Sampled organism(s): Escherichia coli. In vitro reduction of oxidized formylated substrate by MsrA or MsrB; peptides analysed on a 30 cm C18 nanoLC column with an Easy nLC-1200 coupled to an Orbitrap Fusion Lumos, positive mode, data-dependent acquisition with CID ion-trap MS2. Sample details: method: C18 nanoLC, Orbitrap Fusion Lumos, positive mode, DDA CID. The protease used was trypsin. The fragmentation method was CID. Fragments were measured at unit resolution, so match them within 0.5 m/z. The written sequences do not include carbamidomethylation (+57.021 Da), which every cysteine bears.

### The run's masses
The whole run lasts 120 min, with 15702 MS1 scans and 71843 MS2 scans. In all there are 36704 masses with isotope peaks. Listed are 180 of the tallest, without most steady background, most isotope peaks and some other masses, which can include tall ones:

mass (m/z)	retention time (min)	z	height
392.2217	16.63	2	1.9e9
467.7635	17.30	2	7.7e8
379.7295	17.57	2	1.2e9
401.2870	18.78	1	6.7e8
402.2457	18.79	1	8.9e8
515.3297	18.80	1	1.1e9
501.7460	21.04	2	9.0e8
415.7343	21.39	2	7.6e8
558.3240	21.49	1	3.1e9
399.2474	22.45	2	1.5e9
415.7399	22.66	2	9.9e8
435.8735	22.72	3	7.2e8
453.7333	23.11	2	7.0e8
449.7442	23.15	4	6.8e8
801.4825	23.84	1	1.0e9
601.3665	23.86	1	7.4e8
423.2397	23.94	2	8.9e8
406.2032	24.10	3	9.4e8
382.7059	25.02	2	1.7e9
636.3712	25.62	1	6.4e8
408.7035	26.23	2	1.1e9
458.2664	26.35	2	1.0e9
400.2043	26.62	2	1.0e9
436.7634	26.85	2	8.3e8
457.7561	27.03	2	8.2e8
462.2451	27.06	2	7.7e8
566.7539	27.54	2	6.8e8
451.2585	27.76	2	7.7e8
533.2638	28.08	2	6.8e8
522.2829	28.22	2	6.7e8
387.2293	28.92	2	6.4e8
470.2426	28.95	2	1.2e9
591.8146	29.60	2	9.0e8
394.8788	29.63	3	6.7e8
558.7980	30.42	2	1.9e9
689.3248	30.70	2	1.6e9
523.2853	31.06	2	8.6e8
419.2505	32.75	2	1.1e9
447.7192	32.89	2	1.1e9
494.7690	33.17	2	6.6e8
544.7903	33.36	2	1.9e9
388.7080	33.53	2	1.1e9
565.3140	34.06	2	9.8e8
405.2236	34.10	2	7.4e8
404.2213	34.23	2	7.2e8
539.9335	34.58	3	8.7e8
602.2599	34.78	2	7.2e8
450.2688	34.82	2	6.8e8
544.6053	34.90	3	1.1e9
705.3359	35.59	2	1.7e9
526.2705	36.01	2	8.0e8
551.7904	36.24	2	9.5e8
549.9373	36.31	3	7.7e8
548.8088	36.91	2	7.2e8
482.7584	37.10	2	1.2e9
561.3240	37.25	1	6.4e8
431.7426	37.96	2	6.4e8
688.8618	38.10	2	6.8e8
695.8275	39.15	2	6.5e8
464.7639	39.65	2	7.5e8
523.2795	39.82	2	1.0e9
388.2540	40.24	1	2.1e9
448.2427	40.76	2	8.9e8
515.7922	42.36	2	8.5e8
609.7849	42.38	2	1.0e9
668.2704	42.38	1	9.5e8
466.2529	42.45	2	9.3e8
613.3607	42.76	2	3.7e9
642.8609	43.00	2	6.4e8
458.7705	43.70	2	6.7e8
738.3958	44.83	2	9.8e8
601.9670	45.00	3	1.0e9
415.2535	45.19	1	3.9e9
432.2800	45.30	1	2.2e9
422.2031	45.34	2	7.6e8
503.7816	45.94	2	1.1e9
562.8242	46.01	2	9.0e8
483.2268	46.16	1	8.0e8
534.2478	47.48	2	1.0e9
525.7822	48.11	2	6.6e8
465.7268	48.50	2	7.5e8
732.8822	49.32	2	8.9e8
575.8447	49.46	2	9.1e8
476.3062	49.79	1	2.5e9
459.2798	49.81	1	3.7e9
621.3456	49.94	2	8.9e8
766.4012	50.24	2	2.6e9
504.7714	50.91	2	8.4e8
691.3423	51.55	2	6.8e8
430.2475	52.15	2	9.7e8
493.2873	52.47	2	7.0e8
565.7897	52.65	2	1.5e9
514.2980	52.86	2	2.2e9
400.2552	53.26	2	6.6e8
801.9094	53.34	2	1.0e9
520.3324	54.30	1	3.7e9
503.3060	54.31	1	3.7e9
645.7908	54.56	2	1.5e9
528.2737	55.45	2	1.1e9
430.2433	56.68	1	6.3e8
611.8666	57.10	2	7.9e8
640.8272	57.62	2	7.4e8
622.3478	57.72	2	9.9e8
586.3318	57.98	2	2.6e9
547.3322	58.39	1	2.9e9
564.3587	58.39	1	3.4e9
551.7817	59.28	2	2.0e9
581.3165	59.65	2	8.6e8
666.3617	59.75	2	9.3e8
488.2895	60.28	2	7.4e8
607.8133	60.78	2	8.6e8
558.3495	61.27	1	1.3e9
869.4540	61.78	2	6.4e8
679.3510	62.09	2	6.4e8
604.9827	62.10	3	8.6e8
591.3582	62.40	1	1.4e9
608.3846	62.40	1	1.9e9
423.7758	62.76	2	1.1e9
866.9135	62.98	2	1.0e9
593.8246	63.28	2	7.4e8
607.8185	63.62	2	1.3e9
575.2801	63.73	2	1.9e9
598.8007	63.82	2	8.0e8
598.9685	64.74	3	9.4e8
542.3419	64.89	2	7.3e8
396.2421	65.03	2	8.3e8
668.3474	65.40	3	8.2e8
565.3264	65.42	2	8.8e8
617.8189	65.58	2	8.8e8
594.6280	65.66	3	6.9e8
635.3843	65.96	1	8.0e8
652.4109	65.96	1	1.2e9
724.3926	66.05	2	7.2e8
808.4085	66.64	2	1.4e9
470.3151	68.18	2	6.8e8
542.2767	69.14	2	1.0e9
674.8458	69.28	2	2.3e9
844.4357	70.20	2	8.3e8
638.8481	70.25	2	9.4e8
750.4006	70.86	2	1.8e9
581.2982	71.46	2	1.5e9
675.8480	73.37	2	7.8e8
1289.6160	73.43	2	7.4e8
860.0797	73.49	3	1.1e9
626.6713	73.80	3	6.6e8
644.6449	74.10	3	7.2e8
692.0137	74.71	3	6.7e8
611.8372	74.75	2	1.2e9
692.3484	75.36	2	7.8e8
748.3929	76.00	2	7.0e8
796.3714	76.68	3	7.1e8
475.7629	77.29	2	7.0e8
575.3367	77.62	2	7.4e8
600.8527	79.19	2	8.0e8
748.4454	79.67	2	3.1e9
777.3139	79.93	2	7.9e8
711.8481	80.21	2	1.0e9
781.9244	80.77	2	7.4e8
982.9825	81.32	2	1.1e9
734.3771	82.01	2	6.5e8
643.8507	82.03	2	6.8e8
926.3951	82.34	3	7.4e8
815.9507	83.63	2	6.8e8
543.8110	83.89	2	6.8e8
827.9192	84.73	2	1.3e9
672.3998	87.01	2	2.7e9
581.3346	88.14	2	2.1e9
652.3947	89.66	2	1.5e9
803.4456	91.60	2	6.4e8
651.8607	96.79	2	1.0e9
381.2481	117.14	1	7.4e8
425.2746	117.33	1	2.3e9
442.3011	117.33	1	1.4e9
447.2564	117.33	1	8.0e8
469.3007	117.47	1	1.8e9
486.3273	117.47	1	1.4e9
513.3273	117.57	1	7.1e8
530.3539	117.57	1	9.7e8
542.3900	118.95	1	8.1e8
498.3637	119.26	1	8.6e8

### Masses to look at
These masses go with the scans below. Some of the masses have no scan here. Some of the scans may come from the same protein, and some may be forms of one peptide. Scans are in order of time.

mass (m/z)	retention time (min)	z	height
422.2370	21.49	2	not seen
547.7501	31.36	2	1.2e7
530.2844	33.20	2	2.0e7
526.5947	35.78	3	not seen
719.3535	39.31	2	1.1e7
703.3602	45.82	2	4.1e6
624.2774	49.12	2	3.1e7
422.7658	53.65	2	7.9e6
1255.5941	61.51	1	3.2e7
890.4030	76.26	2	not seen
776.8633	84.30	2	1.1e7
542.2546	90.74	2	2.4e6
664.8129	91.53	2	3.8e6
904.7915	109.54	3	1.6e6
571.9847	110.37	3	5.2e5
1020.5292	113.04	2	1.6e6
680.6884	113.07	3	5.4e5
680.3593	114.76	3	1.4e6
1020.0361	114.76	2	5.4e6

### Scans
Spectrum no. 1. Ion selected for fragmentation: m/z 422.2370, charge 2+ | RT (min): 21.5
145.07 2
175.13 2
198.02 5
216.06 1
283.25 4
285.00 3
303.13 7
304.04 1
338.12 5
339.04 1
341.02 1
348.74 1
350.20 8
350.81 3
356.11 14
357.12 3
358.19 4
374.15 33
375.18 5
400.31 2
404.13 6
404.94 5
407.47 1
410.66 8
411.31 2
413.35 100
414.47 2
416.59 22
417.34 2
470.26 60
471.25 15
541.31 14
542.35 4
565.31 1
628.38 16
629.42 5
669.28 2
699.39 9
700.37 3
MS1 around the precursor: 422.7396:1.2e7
Fragment annotation: 413.35 p-H2O 2+; 470.26 y4; 374.15 b5; 628.38 y6; 471.25 b6; 356.11 b5-H2O; 541.31 y5; 699.39 y7; 350.20 y7 2+; 303.13 b4; 629.42 y6 13C; 198.02 b3-H2O; 375.18 b5 13C; 700.37 y7 13C; 357.12 b5-H2O 13C; 145.07 b2; 175.13 y1; 216.06 b3
Peptide call: GSASAPVVR 0.99
Source protein: 5-keto-4-deoxy-D-glucarate aldolase (garL, P23522)

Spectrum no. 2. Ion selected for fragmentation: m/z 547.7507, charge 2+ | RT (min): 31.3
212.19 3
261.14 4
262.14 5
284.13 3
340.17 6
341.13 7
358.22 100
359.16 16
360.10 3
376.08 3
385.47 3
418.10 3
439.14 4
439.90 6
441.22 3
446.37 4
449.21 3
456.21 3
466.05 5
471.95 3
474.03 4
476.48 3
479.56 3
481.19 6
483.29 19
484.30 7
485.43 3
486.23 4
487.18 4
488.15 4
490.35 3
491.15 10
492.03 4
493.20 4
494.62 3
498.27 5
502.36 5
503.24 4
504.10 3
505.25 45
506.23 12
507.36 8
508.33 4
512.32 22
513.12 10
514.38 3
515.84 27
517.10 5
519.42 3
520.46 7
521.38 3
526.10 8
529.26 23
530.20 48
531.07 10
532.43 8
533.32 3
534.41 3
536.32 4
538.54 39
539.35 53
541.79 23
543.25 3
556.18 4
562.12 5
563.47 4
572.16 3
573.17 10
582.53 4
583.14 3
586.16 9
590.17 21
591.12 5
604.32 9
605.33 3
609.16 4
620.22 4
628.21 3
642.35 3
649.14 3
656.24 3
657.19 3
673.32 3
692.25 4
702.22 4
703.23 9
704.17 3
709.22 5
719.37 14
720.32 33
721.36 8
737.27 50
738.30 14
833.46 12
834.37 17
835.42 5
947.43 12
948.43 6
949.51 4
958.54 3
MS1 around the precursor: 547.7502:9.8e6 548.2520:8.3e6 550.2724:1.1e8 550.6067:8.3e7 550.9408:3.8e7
Fragment annotation: 358.22 y3; 737.27 b6; 505.25 y4; 538.54 p-H2O 2+; 590.17 b5; 834.37 b7; 738.30 b6 13C; 719.37 y6; 833.46 y7; 506.23 y4 13C; 947.43 y8; 491.15 b4; 573.17 b5-NH3; 604.32 y5; 341.13 y3-NH3; 340.17 y3-H2O; 835.42 b7 13C; 262.14 b2; 591.12 b5 13C; 492.03 b4 13C; 261.14 y2; 376.08 b3; 572.16 b5-H2O; 605.33 y5 13C
Peptide call: M[Oxidation]NNDVFPNK 0.99
Source protein: 5-keto-4-deoxy-D-glucarate aldolase (garL, P23522)

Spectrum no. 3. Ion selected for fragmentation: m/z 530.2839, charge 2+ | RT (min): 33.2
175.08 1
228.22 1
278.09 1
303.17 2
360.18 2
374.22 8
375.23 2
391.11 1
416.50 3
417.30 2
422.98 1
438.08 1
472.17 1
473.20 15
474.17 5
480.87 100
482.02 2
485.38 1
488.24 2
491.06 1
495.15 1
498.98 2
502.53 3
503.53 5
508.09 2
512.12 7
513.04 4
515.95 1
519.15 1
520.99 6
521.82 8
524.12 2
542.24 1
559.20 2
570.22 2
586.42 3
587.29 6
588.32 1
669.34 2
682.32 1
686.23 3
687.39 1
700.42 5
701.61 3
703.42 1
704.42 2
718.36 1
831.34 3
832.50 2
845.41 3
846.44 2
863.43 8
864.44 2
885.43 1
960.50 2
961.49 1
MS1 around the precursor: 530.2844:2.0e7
Fragment annotation: 480.87 y8 2+; 473.20 y4; 374.22 y3; 863.43 y7; 587.29 b5; 474.17 b4; 700.42 y6; 845.41 y7-H2O; 701.61 y6 13C; 586.42 y5; 686.23 b6; 570.22 b5-NH3; 864.44 y7 13C; 360.18 b3; 375.23 y3 13C; 588.32 b5 13C; 687.39 b6 13C
Peptide call: VPM[Dioxidation]NIVAQR 0.90
Source protein: Trigger factor (tig, P0A851)

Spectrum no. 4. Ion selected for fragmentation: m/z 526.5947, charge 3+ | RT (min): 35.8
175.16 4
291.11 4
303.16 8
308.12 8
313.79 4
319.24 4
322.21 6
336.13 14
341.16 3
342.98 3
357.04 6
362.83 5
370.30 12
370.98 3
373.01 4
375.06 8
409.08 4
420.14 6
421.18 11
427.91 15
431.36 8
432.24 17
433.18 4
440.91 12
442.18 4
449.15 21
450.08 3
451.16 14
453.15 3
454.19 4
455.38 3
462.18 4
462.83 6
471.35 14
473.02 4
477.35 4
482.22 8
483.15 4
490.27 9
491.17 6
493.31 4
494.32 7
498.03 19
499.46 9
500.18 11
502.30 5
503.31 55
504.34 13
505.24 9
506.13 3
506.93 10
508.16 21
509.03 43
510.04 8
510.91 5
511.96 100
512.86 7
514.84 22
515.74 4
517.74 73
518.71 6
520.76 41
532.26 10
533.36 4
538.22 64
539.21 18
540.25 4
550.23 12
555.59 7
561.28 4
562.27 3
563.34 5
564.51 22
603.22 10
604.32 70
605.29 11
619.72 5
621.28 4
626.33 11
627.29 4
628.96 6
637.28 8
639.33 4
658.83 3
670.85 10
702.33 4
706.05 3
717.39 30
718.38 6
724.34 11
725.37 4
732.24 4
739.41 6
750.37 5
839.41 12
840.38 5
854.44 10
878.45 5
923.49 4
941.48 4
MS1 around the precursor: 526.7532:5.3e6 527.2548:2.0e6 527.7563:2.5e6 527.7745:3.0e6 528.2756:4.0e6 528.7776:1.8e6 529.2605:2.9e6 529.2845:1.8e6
Fragment annotation: 511.96 b9-H2O 2+; 538.22 y4; 564.51 b10 2+; 539.21 y4 13C; 427.91 b7 2+; 471.35 b8 2+; 451.16 y3; 370.30 b6 2+; 839.41 y7; 626.33 b5; 724.34 y6; 854.44 b7; 637.28 y5; 494.32 b4-H2O; 420.14 y7 2+; 322.21 y2; 739.41 b6; 840.38 y7 13C; 627.29 b5 13C; 175.16 y1; 725.37 y6 13C; 941.48 b8
Peptide call: RQNLNIDSVSEM[Oxidation]R 0.99
Source protein: NADH-quinone oxidoreductase subunit K (nuoK, P0AFE6)

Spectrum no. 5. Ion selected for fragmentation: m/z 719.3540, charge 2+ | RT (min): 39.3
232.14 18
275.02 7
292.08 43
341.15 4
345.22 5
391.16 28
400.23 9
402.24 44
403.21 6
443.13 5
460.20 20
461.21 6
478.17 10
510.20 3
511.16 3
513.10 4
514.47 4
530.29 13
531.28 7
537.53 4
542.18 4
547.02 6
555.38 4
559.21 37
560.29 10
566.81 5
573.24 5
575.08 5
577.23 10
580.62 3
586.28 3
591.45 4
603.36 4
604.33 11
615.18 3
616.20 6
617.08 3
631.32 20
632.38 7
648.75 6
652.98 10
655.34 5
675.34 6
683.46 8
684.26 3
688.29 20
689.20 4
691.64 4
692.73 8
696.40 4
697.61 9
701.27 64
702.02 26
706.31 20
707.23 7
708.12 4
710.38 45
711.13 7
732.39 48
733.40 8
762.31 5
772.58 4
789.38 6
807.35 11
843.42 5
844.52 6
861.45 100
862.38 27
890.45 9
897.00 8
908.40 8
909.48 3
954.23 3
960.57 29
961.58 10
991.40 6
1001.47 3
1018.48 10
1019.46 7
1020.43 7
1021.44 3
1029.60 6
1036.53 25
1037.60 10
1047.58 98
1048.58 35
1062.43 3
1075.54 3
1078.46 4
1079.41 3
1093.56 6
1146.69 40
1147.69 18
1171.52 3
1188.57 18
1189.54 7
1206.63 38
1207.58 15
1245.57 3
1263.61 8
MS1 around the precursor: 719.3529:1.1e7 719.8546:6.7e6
Fragment annotation: 861.45 y8; 1047.58 y10; 732.39 y7; 710.38 p-H2O 2+; 402.24 y4; 292.08 b2; 1146.69 y11; 1206.63 b11; 559.21 b5-H2O; 1048.58 y10 13C; 960.57 y9; 391.16 b3; 862.38 y8 13C; 1036.53 b9; 706.31 b6; 688.29 b6-H2O; 460.20 b4-H2O; 631.32 y6; 232.14 y2; 1188.57 b11-H2O; 1147.69 y11 13C; 1207.58 b11 13C; 530.29 y5; 807.35 b7; 577.23 b5; 478.17 b4; 1018.48 b9-H2O; 1037.60 b9 13C; 961.58 y9 13C; 890.45 b8-H2O; 908.40 b8; 733.40 y7 13C; 1263.61 b12; 707.23 b6 13C; 632.38 y6 13C; 275.02 b2-NH3; 1093.56 b10; 403.21 y4 13C; 789.38 b7-H2O; 1029.60 y10-H2O; 345.22 y3; 843.42 y8-H2O; 1245.57 b12-H2O; 909.48 b8 13C; 1075.54 b10-H2O
Peptide call: M[Dioxidation]QVSVETTQGLGR 0.85
Source protein: Trigger factor (tig, P0A851)

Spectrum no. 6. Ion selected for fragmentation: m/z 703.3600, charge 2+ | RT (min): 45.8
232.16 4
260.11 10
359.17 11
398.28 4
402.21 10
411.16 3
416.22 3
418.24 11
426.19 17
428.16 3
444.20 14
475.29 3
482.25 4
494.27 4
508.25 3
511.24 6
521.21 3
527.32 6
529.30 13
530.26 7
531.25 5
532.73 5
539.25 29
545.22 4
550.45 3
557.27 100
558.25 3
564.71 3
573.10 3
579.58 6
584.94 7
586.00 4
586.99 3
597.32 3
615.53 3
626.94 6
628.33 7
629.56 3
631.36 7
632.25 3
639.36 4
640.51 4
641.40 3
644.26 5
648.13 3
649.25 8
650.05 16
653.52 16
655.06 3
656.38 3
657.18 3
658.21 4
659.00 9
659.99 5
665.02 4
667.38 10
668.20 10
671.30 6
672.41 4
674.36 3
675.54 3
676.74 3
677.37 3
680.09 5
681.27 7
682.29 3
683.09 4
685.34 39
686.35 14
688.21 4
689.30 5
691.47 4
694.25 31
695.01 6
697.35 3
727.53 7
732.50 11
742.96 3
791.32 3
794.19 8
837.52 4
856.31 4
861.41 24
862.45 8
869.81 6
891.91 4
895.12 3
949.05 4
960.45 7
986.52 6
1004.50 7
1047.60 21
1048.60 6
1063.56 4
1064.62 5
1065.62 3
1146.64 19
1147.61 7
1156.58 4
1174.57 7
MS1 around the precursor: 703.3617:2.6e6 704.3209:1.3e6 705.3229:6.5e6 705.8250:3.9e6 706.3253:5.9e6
Relative to scan 5, the neutral mass is about 31.99 Da lighter. The peaks in common include that scan's y4, y6, y7, y8, y9, y10 and y11. Moved by the same mass: that scan's b2 to 260.11, b3 to 359.17, b5 to 545.22, b6 to 674.36, b9 to 1004.50.
Fragment annotation: 694.25 p-H2O 2+; 861.41 y8; 1047.60 y10; 1146.64 y11; 418.24 a4; 359.17 b3; 732.50 y7; 402.21 y4; 260.11 b2; 862.45 y8 13C; 1147.61 y11 13C; 1174.57 b11; 631.36 y6; 960.45 y9; 1004.50 b9; 1048.60 y10 13C; 527.32 b5-H2O; 986.52 b9-H2O; 545.22 b5; 1156.58 b11-H2O; 632.25 y6 13C; 674.36 b6; 428.16 b4-H2O; 656.38 b6-H2O
Peptide call: MQVSVETTQGLGR 0.99
Source protein: Trigger factor (tig, P0A851)

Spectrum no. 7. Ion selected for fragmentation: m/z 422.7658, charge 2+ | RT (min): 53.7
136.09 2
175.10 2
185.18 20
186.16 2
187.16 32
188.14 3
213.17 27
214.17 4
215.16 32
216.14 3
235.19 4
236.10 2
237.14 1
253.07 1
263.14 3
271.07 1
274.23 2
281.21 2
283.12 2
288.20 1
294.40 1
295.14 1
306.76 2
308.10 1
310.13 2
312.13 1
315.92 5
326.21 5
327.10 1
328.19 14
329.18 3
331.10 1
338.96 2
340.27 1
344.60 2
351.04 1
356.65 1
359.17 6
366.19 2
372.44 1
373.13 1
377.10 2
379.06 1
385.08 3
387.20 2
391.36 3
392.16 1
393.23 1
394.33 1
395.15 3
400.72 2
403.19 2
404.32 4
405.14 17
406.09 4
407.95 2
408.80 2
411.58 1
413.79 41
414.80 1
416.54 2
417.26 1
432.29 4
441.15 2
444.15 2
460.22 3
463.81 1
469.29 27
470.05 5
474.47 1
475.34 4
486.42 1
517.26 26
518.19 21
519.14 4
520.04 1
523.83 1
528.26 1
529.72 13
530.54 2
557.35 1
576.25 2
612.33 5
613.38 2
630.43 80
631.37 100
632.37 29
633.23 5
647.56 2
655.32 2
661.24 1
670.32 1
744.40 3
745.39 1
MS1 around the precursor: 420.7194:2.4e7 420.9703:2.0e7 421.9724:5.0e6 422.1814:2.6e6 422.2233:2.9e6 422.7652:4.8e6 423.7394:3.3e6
Fragment annotation: 630.43 y6; 413.79 p-H2O 2+; 215.16 b2; 187.16 a2; 517.26 y5; 328.19 b3; 359.17 y3; 612.33 y6-H2O; 460.22 y4
Peptide call: TLLGTALR 0.99
Source protein: Formate-dependent phosphoribosylglycinamide formyltransferase (purT, P33221)

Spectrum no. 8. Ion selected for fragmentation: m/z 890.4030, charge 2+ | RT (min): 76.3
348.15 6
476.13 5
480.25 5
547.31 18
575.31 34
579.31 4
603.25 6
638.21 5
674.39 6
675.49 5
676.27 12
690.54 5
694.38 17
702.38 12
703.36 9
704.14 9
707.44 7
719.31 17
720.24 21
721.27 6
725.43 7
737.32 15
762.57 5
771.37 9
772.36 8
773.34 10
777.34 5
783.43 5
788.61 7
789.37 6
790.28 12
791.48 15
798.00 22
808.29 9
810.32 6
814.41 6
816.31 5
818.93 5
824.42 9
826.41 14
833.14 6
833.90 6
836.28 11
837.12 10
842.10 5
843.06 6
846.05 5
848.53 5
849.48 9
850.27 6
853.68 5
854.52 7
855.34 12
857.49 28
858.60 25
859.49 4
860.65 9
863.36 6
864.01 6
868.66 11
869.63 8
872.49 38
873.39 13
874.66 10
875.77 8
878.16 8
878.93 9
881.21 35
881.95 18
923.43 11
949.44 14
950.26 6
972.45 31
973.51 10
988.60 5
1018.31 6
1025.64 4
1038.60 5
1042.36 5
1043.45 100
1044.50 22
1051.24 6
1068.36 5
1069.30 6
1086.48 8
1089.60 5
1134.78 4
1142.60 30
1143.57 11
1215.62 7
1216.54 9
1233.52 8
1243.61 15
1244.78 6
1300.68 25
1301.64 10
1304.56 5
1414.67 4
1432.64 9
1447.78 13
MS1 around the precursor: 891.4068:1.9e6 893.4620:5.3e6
Fragment annotation: 1043.45 y9; 881.21 p-H2O 2+; 972.45 y8; 1142.60 y10; 857.49 y7; 1300.68 y12; 798.00 y14 2+; 1044.50 y9 13C; 720.24 b7-NH3; 547.31 y5; 694.38 y6; 719.31 b7-H2O; 1243.61 y11; 737.32 b7; 1447.78 y13; 676.27 y6-H2O; 923.43 b9; 1143.57 y10 13C; 1301.64 y12 13C; 973.51 y8 13C; 1432.64 b13; 808.29 b8; 1216.54 b11-NH3; 1086.48 b10; 1233.52 b11; 1215.62 b11-H2O; 348.15 y3; 721.27 b7-NH3 13C; 1244.78 y11 13C; 638.21 b6; 480.25 b4; 476.13 y4; 1304.56 b12; 1414.67 b13-H2O
Peptide call: ANM[Oxidation]FGTVADYFAQSNK 0.99
Source protein: 5-keto-4-deoxy-D-glucarate aldolase (garL, P23522)

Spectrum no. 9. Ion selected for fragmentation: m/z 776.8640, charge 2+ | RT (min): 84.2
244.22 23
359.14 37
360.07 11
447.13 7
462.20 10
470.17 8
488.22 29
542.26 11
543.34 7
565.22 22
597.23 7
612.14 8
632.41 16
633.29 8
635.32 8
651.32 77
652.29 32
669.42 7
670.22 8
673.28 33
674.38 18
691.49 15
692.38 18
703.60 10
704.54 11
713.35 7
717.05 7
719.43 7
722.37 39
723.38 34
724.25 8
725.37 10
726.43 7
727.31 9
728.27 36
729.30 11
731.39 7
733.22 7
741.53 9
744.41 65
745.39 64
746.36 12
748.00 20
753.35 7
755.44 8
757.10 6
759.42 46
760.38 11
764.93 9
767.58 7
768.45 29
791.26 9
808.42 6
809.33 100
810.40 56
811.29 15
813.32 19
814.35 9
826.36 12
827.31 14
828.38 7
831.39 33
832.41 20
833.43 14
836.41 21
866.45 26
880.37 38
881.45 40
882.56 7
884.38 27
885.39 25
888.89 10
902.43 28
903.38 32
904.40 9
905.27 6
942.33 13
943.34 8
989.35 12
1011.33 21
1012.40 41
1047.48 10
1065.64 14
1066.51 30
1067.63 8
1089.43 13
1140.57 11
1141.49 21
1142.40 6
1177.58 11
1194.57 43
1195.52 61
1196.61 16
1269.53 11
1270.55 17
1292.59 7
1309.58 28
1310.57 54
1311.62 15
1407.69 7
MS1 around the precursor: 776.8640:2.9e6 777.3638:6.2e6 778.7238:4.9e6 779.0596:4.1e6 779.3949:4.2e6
Fragment annotation: 809.33 y7; 651.32 y5; 744.41 b7; 810.40 y7 13C; 1194.57 b11; 722.37 y6; 880.37 y8; 359.14 y3; 831.39 b8; 673.28 b6; 652.29 y5 13C; 488.22 y4; 1309.58 b12; 902.43 b9; 884.38 b9-H2O; 244.22 y2; 1011.33 y9; 832.41 b8 13C; 813.32 b8-H2O; 674.38 b6 13C; 1065.64 b10; 542.26 b5; 1269.53 y11; 1140.57 y10; 360.07 y3 13C; 1047.48 b10-H2O; 814.35 b8-H2O 13C; 635.32 y11 2+
Peptide call: GLIEEMASAYEDPK 0.99
Source protein: Trigger factor (tig, P0A851)

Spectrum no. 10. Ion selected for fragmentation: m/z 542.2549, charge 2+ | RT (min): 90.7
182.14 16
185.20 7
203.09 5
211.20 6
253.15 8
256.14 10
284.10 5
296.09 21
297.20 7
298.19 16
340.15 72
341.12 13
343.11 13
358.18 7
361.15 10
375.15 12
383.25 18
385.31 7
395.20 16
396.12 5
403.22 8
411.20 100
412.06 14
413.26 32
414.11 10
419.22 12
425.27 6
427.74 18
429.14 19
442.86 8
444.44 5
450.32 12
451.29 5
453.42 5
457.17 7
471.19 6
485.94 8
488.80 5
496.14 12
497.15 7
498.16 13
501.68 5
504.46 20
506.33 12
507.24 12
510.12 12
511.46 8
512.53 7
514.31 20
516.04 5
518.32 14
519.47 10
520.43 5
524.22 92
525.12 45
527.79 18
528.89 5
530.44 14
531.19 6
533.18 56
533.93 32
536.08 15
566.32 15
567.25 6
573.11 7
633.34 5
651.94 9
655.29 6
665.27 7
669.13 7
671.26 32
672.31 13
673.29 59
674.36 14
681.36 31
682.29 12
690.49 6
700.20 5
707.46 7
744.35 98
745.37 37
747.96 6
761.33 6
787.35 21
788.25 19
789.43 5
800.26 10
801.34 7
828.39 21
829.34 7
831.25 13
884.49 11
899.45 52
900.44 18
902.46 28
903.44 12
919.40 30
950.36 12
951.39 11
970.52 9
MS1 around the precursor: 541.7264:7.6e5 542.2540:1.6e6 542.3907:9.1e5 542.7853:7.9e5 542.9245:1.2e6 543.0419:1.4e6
Relative to scan 9, this peptide measures about 469.22 Da lighter. Recurring here: that scan's b6, b7 and b9. Moved by the same mass: that scan's y5 to 182.14 (y1 here), y6 to 253.15 (y2 here), y7 to 340.15 (y3 here), y8 to 411.20 (y4 here), y10 to 671.26 (y6 here).
Fragment annotation: 411.20 y4; 744.35 b7; 524.22 b5-H2O; 340.15 y3; 673.29 b6; 533.18 p-H2O 2+; 745.37 b7 13C; 671.26 y6; 413.26 b4; 902.46 b9; 514.31 a5; 182.14 y1; 395.20 b4-H2O; 674.36 b6 13C; 412.06 y4 13C; 672.31 y6 13C; 903.44 b9 13C; 884.49 b9-H2O; 414.11 b4 13C; 800.26 y7; 256.14 a3; 253.15 y2; 385.31 a4; 655.29 b6-H2O; 284.10 b3; 396.12 b4-H2O 13C
Peptide call: GLIEEMASAY 0.99
Source protein: Trigger factor (tig, P0A851)

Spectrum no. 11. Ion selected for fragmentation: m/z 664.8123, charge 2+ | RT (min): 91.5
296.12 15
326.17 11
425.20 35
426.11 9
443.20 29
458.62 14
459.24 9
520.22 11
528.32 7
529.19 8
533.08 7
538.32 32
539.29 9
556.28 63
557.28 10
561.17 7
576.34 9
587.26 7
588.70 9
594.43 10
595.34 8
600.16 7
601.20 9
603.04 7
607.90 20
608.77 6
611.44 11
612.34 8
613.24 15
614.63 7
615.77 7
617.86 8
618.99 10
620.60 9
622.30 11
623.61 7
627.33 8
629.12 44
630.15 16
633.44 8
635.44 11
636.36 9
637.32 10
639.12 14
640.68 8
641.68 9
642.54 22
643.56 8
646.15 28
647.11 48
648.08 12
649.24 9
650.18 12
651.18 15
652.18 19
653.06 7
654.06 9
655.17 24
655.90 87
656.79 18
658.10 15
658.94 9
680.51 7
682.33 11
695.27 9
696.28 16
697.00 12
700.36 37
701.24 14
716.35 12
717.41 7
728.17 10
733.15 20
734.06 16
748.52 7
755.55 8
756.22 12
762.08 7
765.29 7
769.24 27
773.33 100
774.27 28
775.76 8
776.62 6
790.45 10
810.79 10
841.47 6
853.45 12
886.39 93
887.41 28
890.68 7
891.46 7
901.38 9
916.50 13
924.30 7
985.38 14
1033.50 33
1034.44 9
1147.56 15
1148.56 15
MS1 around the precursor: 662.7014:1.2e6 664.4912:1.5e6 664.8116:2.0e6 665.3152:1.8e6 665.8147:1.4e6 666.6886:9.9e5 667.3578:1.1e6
Fragment annotation: 773.33 y6; 886.39 y7; 655.90 p-H2O 2+; 556.28 b5; 629.12 y4; 700.36 b7; 425.20 b4-H2O or y3-H2O; 1033.50 b9; 538.32 b5-H2O; 443.20 b4 or y3; 887.41 y7 13C; 774.27 y6 13C; 630.15 y4 13C; 1147.56 b10; 613.24 b6; 296.12 y2; 985.38 y8; 701.24 b7 13C; 716.35 y5; 756.22 y6-NH3; 326.17 b3-H2O; 682.33 b7-H2O; 557.28 b5 13C; 1034.44 b9 13C; 539.29 b5-H2O 13C; 717.41 y5 13C; 528.32 a5
Peptide call: ELTVIGSWM[Oxidation]NY 0.99
Source protein: Galactitol 1-phosphate 5-dehydrogenase (gatD, P0A9S4)

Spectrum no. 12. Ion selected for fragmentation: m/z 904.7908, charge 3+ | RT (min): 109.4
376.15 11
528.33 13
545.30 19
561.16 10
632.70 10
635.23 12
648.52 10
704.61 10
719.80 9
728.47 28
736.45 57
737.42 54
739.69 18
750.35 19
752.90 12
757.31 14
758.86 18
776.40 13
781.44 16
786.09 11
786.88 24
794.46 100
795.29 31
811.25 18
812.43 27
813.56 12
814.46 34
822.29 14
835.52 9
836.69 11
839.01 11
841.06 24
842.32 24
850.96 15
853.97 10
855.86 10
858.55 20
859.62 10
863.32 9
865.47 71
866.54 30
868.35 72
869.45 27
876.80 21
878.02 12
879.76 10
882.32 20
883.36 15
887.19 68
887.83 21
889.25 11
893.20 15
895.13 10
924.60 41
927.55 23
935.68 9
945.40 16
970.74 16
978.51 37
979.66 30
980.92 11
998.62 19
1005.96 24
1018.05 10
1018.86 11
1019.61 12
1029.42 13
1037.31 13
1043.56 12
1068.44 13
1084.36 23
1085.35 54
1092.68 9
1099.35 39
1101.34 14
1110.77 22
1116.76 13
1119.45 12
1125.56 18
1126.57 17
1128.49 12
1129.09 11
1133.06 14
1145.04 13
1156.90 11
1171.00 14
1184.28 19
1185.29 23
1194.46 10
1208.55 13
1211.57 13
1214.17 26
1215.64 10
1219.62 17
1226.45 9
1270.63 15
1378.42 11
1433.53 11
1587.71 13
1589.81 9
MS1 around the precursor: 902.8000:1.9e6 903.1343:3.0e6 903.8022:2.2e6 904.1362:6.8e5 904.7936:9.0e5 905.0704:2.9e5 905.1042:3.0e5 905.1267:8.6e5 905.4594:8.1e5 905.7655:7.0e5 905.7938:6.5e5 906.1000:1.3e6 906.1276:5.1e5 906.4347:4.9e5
Fragment annotation: 794.46 b15 2+; 868.35 b16 2+; 865.47 y8; 736.45 y7; 924.60 b17 2+; 978.51 y9; 866.54 y8 13C; 858.55 b8; 545.30 b5; 758.86 b14 2+; 1125.56 y10; 528.33 b5-NH3; 1587.71 b15; 1215.64 b11; 859.62 b8 13C
Peptide call: NVFALPTDM[Oxidation]PIEDGAFIEPITVGLH 0.90
Source protein: Galactitol 1-phosphate 5-dehydrogenase (gatD, P0A9S4)

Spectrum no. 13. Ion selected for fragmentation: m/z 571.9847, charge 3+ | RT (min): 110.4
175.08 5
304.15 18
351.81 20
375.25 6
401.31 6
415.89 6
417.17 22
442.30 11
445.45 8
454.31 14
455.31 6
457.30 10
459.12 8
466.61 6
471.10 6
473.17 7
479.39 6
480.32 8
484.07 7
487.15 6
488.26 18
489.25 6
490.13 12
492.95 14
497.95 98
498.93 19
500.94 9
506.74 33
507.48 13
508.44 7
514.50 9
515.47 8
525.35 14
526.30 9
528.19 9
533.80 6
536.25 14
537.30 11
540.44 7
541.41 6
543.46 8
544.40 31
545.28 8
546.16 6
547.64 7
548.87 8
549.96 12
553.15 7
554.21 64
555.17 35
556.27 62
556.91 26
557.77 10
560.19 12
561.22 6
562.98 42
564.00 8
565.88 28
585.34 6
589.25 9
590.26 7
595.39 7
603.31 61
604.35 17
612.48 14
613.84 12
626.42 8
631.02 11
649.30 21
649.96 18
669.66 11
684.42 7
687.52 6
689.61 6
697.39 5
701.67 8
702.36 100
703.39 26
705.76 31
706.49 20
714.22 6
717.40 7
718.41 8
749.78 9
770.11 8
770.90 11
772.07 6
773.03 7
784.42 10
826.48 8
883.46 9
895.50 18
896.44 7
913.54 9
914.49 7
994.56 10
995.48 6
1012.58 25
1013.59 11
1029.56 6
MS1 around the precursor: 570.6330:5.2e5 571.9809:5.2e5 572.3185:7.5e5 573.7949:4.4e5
Fragment annotation: 702.36 y6; 497.95 b11-H2O 2+; 556.27 b12 2+; 603.31 y5; 506.74 b11 2+; 705.76 b15 2+; 703.39 y6 13C; 1012.58 b11; 417.17 y3; 649.30 b14 2+; 351.81 y6 2+; 488.26 y4; 304.15 y2; 895.50 b10-H2O; 604.35 y5 13C; 454.31 b5; 525.35 b6; 613.84 b13 2+; 1013.59 b11 13C; 631.02 y12 2+; 770.90 b16 2+; 457.30 b10 2+; 994.56 b11-H2O; 784.42 y7-NH3; 913.54 b10; 826.48 b9; 626.42 b7; 896.44 b10-H2O 13C; 914.49 b10 13C; 684.42 y6-H2O; 595.39 y11 2+; 489.25 y4 13C; 687.52 y13 2+; 585.34 y5-H2O; 995.48 b11-H2O 13C; 175.08 y1; 697.39 b8
Peptide call: LGVALATAESVVDAIER 0.99
Source protein: Formate-dependent phosphoribosylglycinamide formyltransferase (purT, P33221)

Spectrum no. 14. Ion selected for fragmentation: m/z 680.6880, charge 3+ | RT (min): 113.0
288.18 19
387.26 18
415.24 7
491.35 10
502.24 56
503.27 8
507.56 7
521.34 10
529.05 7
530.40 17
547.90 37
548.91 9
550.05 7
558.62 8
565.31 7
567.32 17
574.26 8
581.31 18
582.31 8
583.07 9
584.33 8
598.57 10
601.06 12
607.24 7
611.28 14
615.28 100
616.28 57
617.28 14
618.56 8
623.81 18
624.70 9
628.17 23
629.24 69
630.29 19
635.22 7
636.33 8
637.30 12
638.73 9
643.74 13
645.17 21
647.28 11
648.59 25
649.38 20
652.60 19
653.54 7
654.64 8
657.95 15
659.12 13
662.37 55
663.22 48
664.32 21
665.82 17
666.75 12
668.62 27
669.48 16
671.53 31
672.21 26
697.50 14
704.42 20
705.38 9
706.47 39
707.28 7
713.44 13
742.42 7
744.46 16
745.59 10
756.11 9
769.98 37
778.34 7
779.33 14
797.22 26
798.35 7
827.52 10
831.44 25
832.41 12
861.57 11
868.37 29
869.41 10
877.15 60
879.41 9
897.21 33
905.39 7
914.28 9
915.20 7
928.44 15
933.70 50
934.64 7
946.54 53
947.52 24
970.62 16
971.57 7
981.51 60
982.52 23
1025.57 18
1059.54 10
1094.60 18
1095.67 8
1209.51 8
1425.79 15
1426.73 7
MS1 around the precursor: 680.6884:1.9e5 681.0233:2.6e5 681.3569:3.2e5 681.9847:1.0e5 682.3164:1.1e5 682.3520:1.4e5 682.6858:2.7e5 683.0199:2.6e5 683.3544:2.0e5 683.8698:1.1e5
Fragment annotation: 615.28 y5; 629.24 b6; 877.15 b17 2+; 981.51 b10; 502.24 y4; 946.54 y8; 933.70 b18 2+; 706.47 y13 2+; 769.98 b15 2+; 547.90 b11 2+; 868.37 b9; 831.44 y7; 947.52 y8 13C; 982.52 b10 13C; 704.42 b14-H2O 2+; 288.18 y2; 630.29 b6 13C; 1094.60 b11; 387.26 y3; 530.40 y9 2+; 744.46 y6; 928.44 y8-H2O; 657.95 y12 2+; 1425.79 b14; 779.33 b8-H2O; 611.28 b6-H2O; 713.44 b14 2+; 832.41 y7 13C; 491.35 b10 2+; 827.52 b16 2+; 869.41 b9 13C; 1059.54 y9; 745.59 y6 13C; 756.11 y14 2+; 503.27 y4 13C; 1209.51 b12; 1095.67 b11 13C; 1426.73 b14 13C; 415.24 b4
Peptide call: AN[Deamidated]DIDVPAALIDSEIDVLR 0.95
Source protein: Trigger factor (tig, P0A851)

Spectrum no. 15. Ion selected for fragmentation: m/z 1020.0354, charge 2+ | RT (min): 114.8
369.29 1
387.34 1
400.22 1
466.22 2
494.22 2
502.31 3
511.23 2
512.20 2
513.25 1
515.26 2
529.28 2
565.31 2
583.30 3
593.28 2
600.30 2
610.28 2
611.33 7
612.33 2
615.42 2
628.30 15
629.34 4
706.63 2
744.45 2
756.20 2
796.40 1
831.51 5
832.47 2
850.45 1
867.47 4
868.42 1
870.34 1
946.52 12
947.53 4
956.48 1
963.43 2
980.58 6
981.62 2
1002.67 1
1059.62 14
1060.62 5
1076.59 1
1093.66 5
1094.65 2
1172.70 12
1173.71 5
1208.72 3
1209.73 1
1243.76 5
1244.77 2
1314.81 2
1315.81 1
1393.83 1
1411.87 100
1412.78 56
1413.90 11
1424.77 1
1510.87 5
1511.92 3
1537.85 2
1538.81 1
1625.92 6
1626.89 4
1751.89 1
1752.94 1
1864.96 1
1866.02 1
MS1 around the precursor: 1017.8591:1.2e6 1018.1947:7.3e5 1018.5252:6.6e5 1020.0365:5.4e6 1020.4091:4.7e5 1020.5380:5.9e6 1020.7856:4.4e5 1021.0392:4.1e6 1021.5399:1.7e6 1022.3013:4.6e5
Compared with scan 14, this peptide measures about 0.99 Da lighter. Recurring here: that scan's y4, y5, y6, y7, y8, y9, y13 2+ and y14 2+.
Fragment annotation: 1411.87 y13; 1412.78 y13 13C; 628.30 b6; 1059.62 y9; 946.52 y8; 1172.70 y10; 611.33 b6-NH3; 980.58 b10; 1625.92 y15; 831.51 y7; 1060.62 y9 13C; 1243.76 y11; 1510.87 y14; 1093.66 b11; 1173.71 y10 13C; 947.53 y8 13C; 1626.89 y15 13C; 867.47 b9; 629.34 b6 13C; 1511.92 y14 13C; 502.31 y4; 1208.72 b12; 981.62 b10 13C; 600.30 a6; 529.28 b5; 512.20 b5-NH3; 706.63 y13 2+; 1244.77 y11 13C; 756.20 y14 2+; 1094.65 b11 13C; 610.28 b6-H2O; 612.33 b6-NH3 13C; 1537.85 b15; 744.45 y6; 832.47 y7 13C; 511.23 b5-H2O; 615.42 y5; 1864.96 b18; 1538.81 b15 13C; 868.42 b9 13C; 387.34 y3; 1866.02 b18 13C; 1393.83 y13-H2O; 1751.89 b17; 1209.73 b12 13C; 1424.77 b14; 1752.94 b17 13C; 796.40 b8
Peptide call: ANDIDVPAALIDSEIDVLR 0.99
Source protein: Trigger factor (tig, P0A851)

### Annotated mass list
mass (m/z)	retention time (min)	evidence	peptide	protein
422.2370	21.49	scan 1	GSASAPVVR	garL
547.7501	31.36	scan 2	M[Oxidation]NNDVFPNK	garL
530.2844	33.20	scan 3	VPM[Dioxidation]NIVAQR	tig
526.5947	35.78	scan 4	RQNLNIDSVSEM[Oxidation]R	nuoK
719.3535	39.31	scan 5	M[Dioxidation]QVSVETTQGLGR	tig
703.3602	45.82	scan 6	MQVSVETTQGLGR	tig
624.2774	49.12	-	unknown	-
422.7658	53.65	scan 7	TLLGTALR	purT
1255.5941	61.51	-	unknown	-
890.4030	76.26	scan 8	ANM[Oxidation]FGTVADYFAQSNK	garL
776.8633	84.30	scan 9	GLIEEMASAYEDPK	tig
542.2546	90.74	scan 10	GLIEEMASAY	tig
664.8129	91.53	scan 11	ELTVIGSWM[Oxidation]NY	gatD
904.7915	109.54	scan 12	NVFALPTDM[Oxidation]PIEDGAFIEPITVGLH	gatD
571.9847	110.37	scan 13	LGVALATAESVVDAIER	purT
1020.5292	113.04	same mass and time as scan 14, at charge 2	AN[Deamidated]DIDVPAALIDSEIDVLR	tig
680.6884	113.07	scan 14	AN[Deamidated]DIDVPAALIDSEIDVLR	tig
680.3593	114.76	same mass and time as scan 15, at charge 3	ANDIDVPAALIDSEIDVLR	tig
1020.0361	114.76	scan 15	ANDIDVPAALIDSEIDVLR	tig

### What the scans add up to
- Scans 1, 2 and 8: 3 peptides of 5-keto-4-deoxy-D-glucarate aldolase (garL, P23522). These scans cover residues 1-9, 67-75 and 129-144 of its 256 residues.
- Scans 3, 5, 6, 9, 10, 14 and 15: 5 peptides of Trigger factor (tig, P0A851). These scans cover residues 1-13, 49-57, 297-315 and 369-382 of its 432 residues.
- Scans 7 and 13: 2 peptides of Formate-dependent phosphoribosylglycinamide formyltransferase (purT, P33221). These scans cover residues 2-9 and 364-380 of its 392 residues.
- Scans 11 and 12: 2 peptides of Galactitol 1-phosphate 5-dehydrogenase (gatD, P0A9S4). These scans cover residues 127-151 and 280-290 of its 346 residues.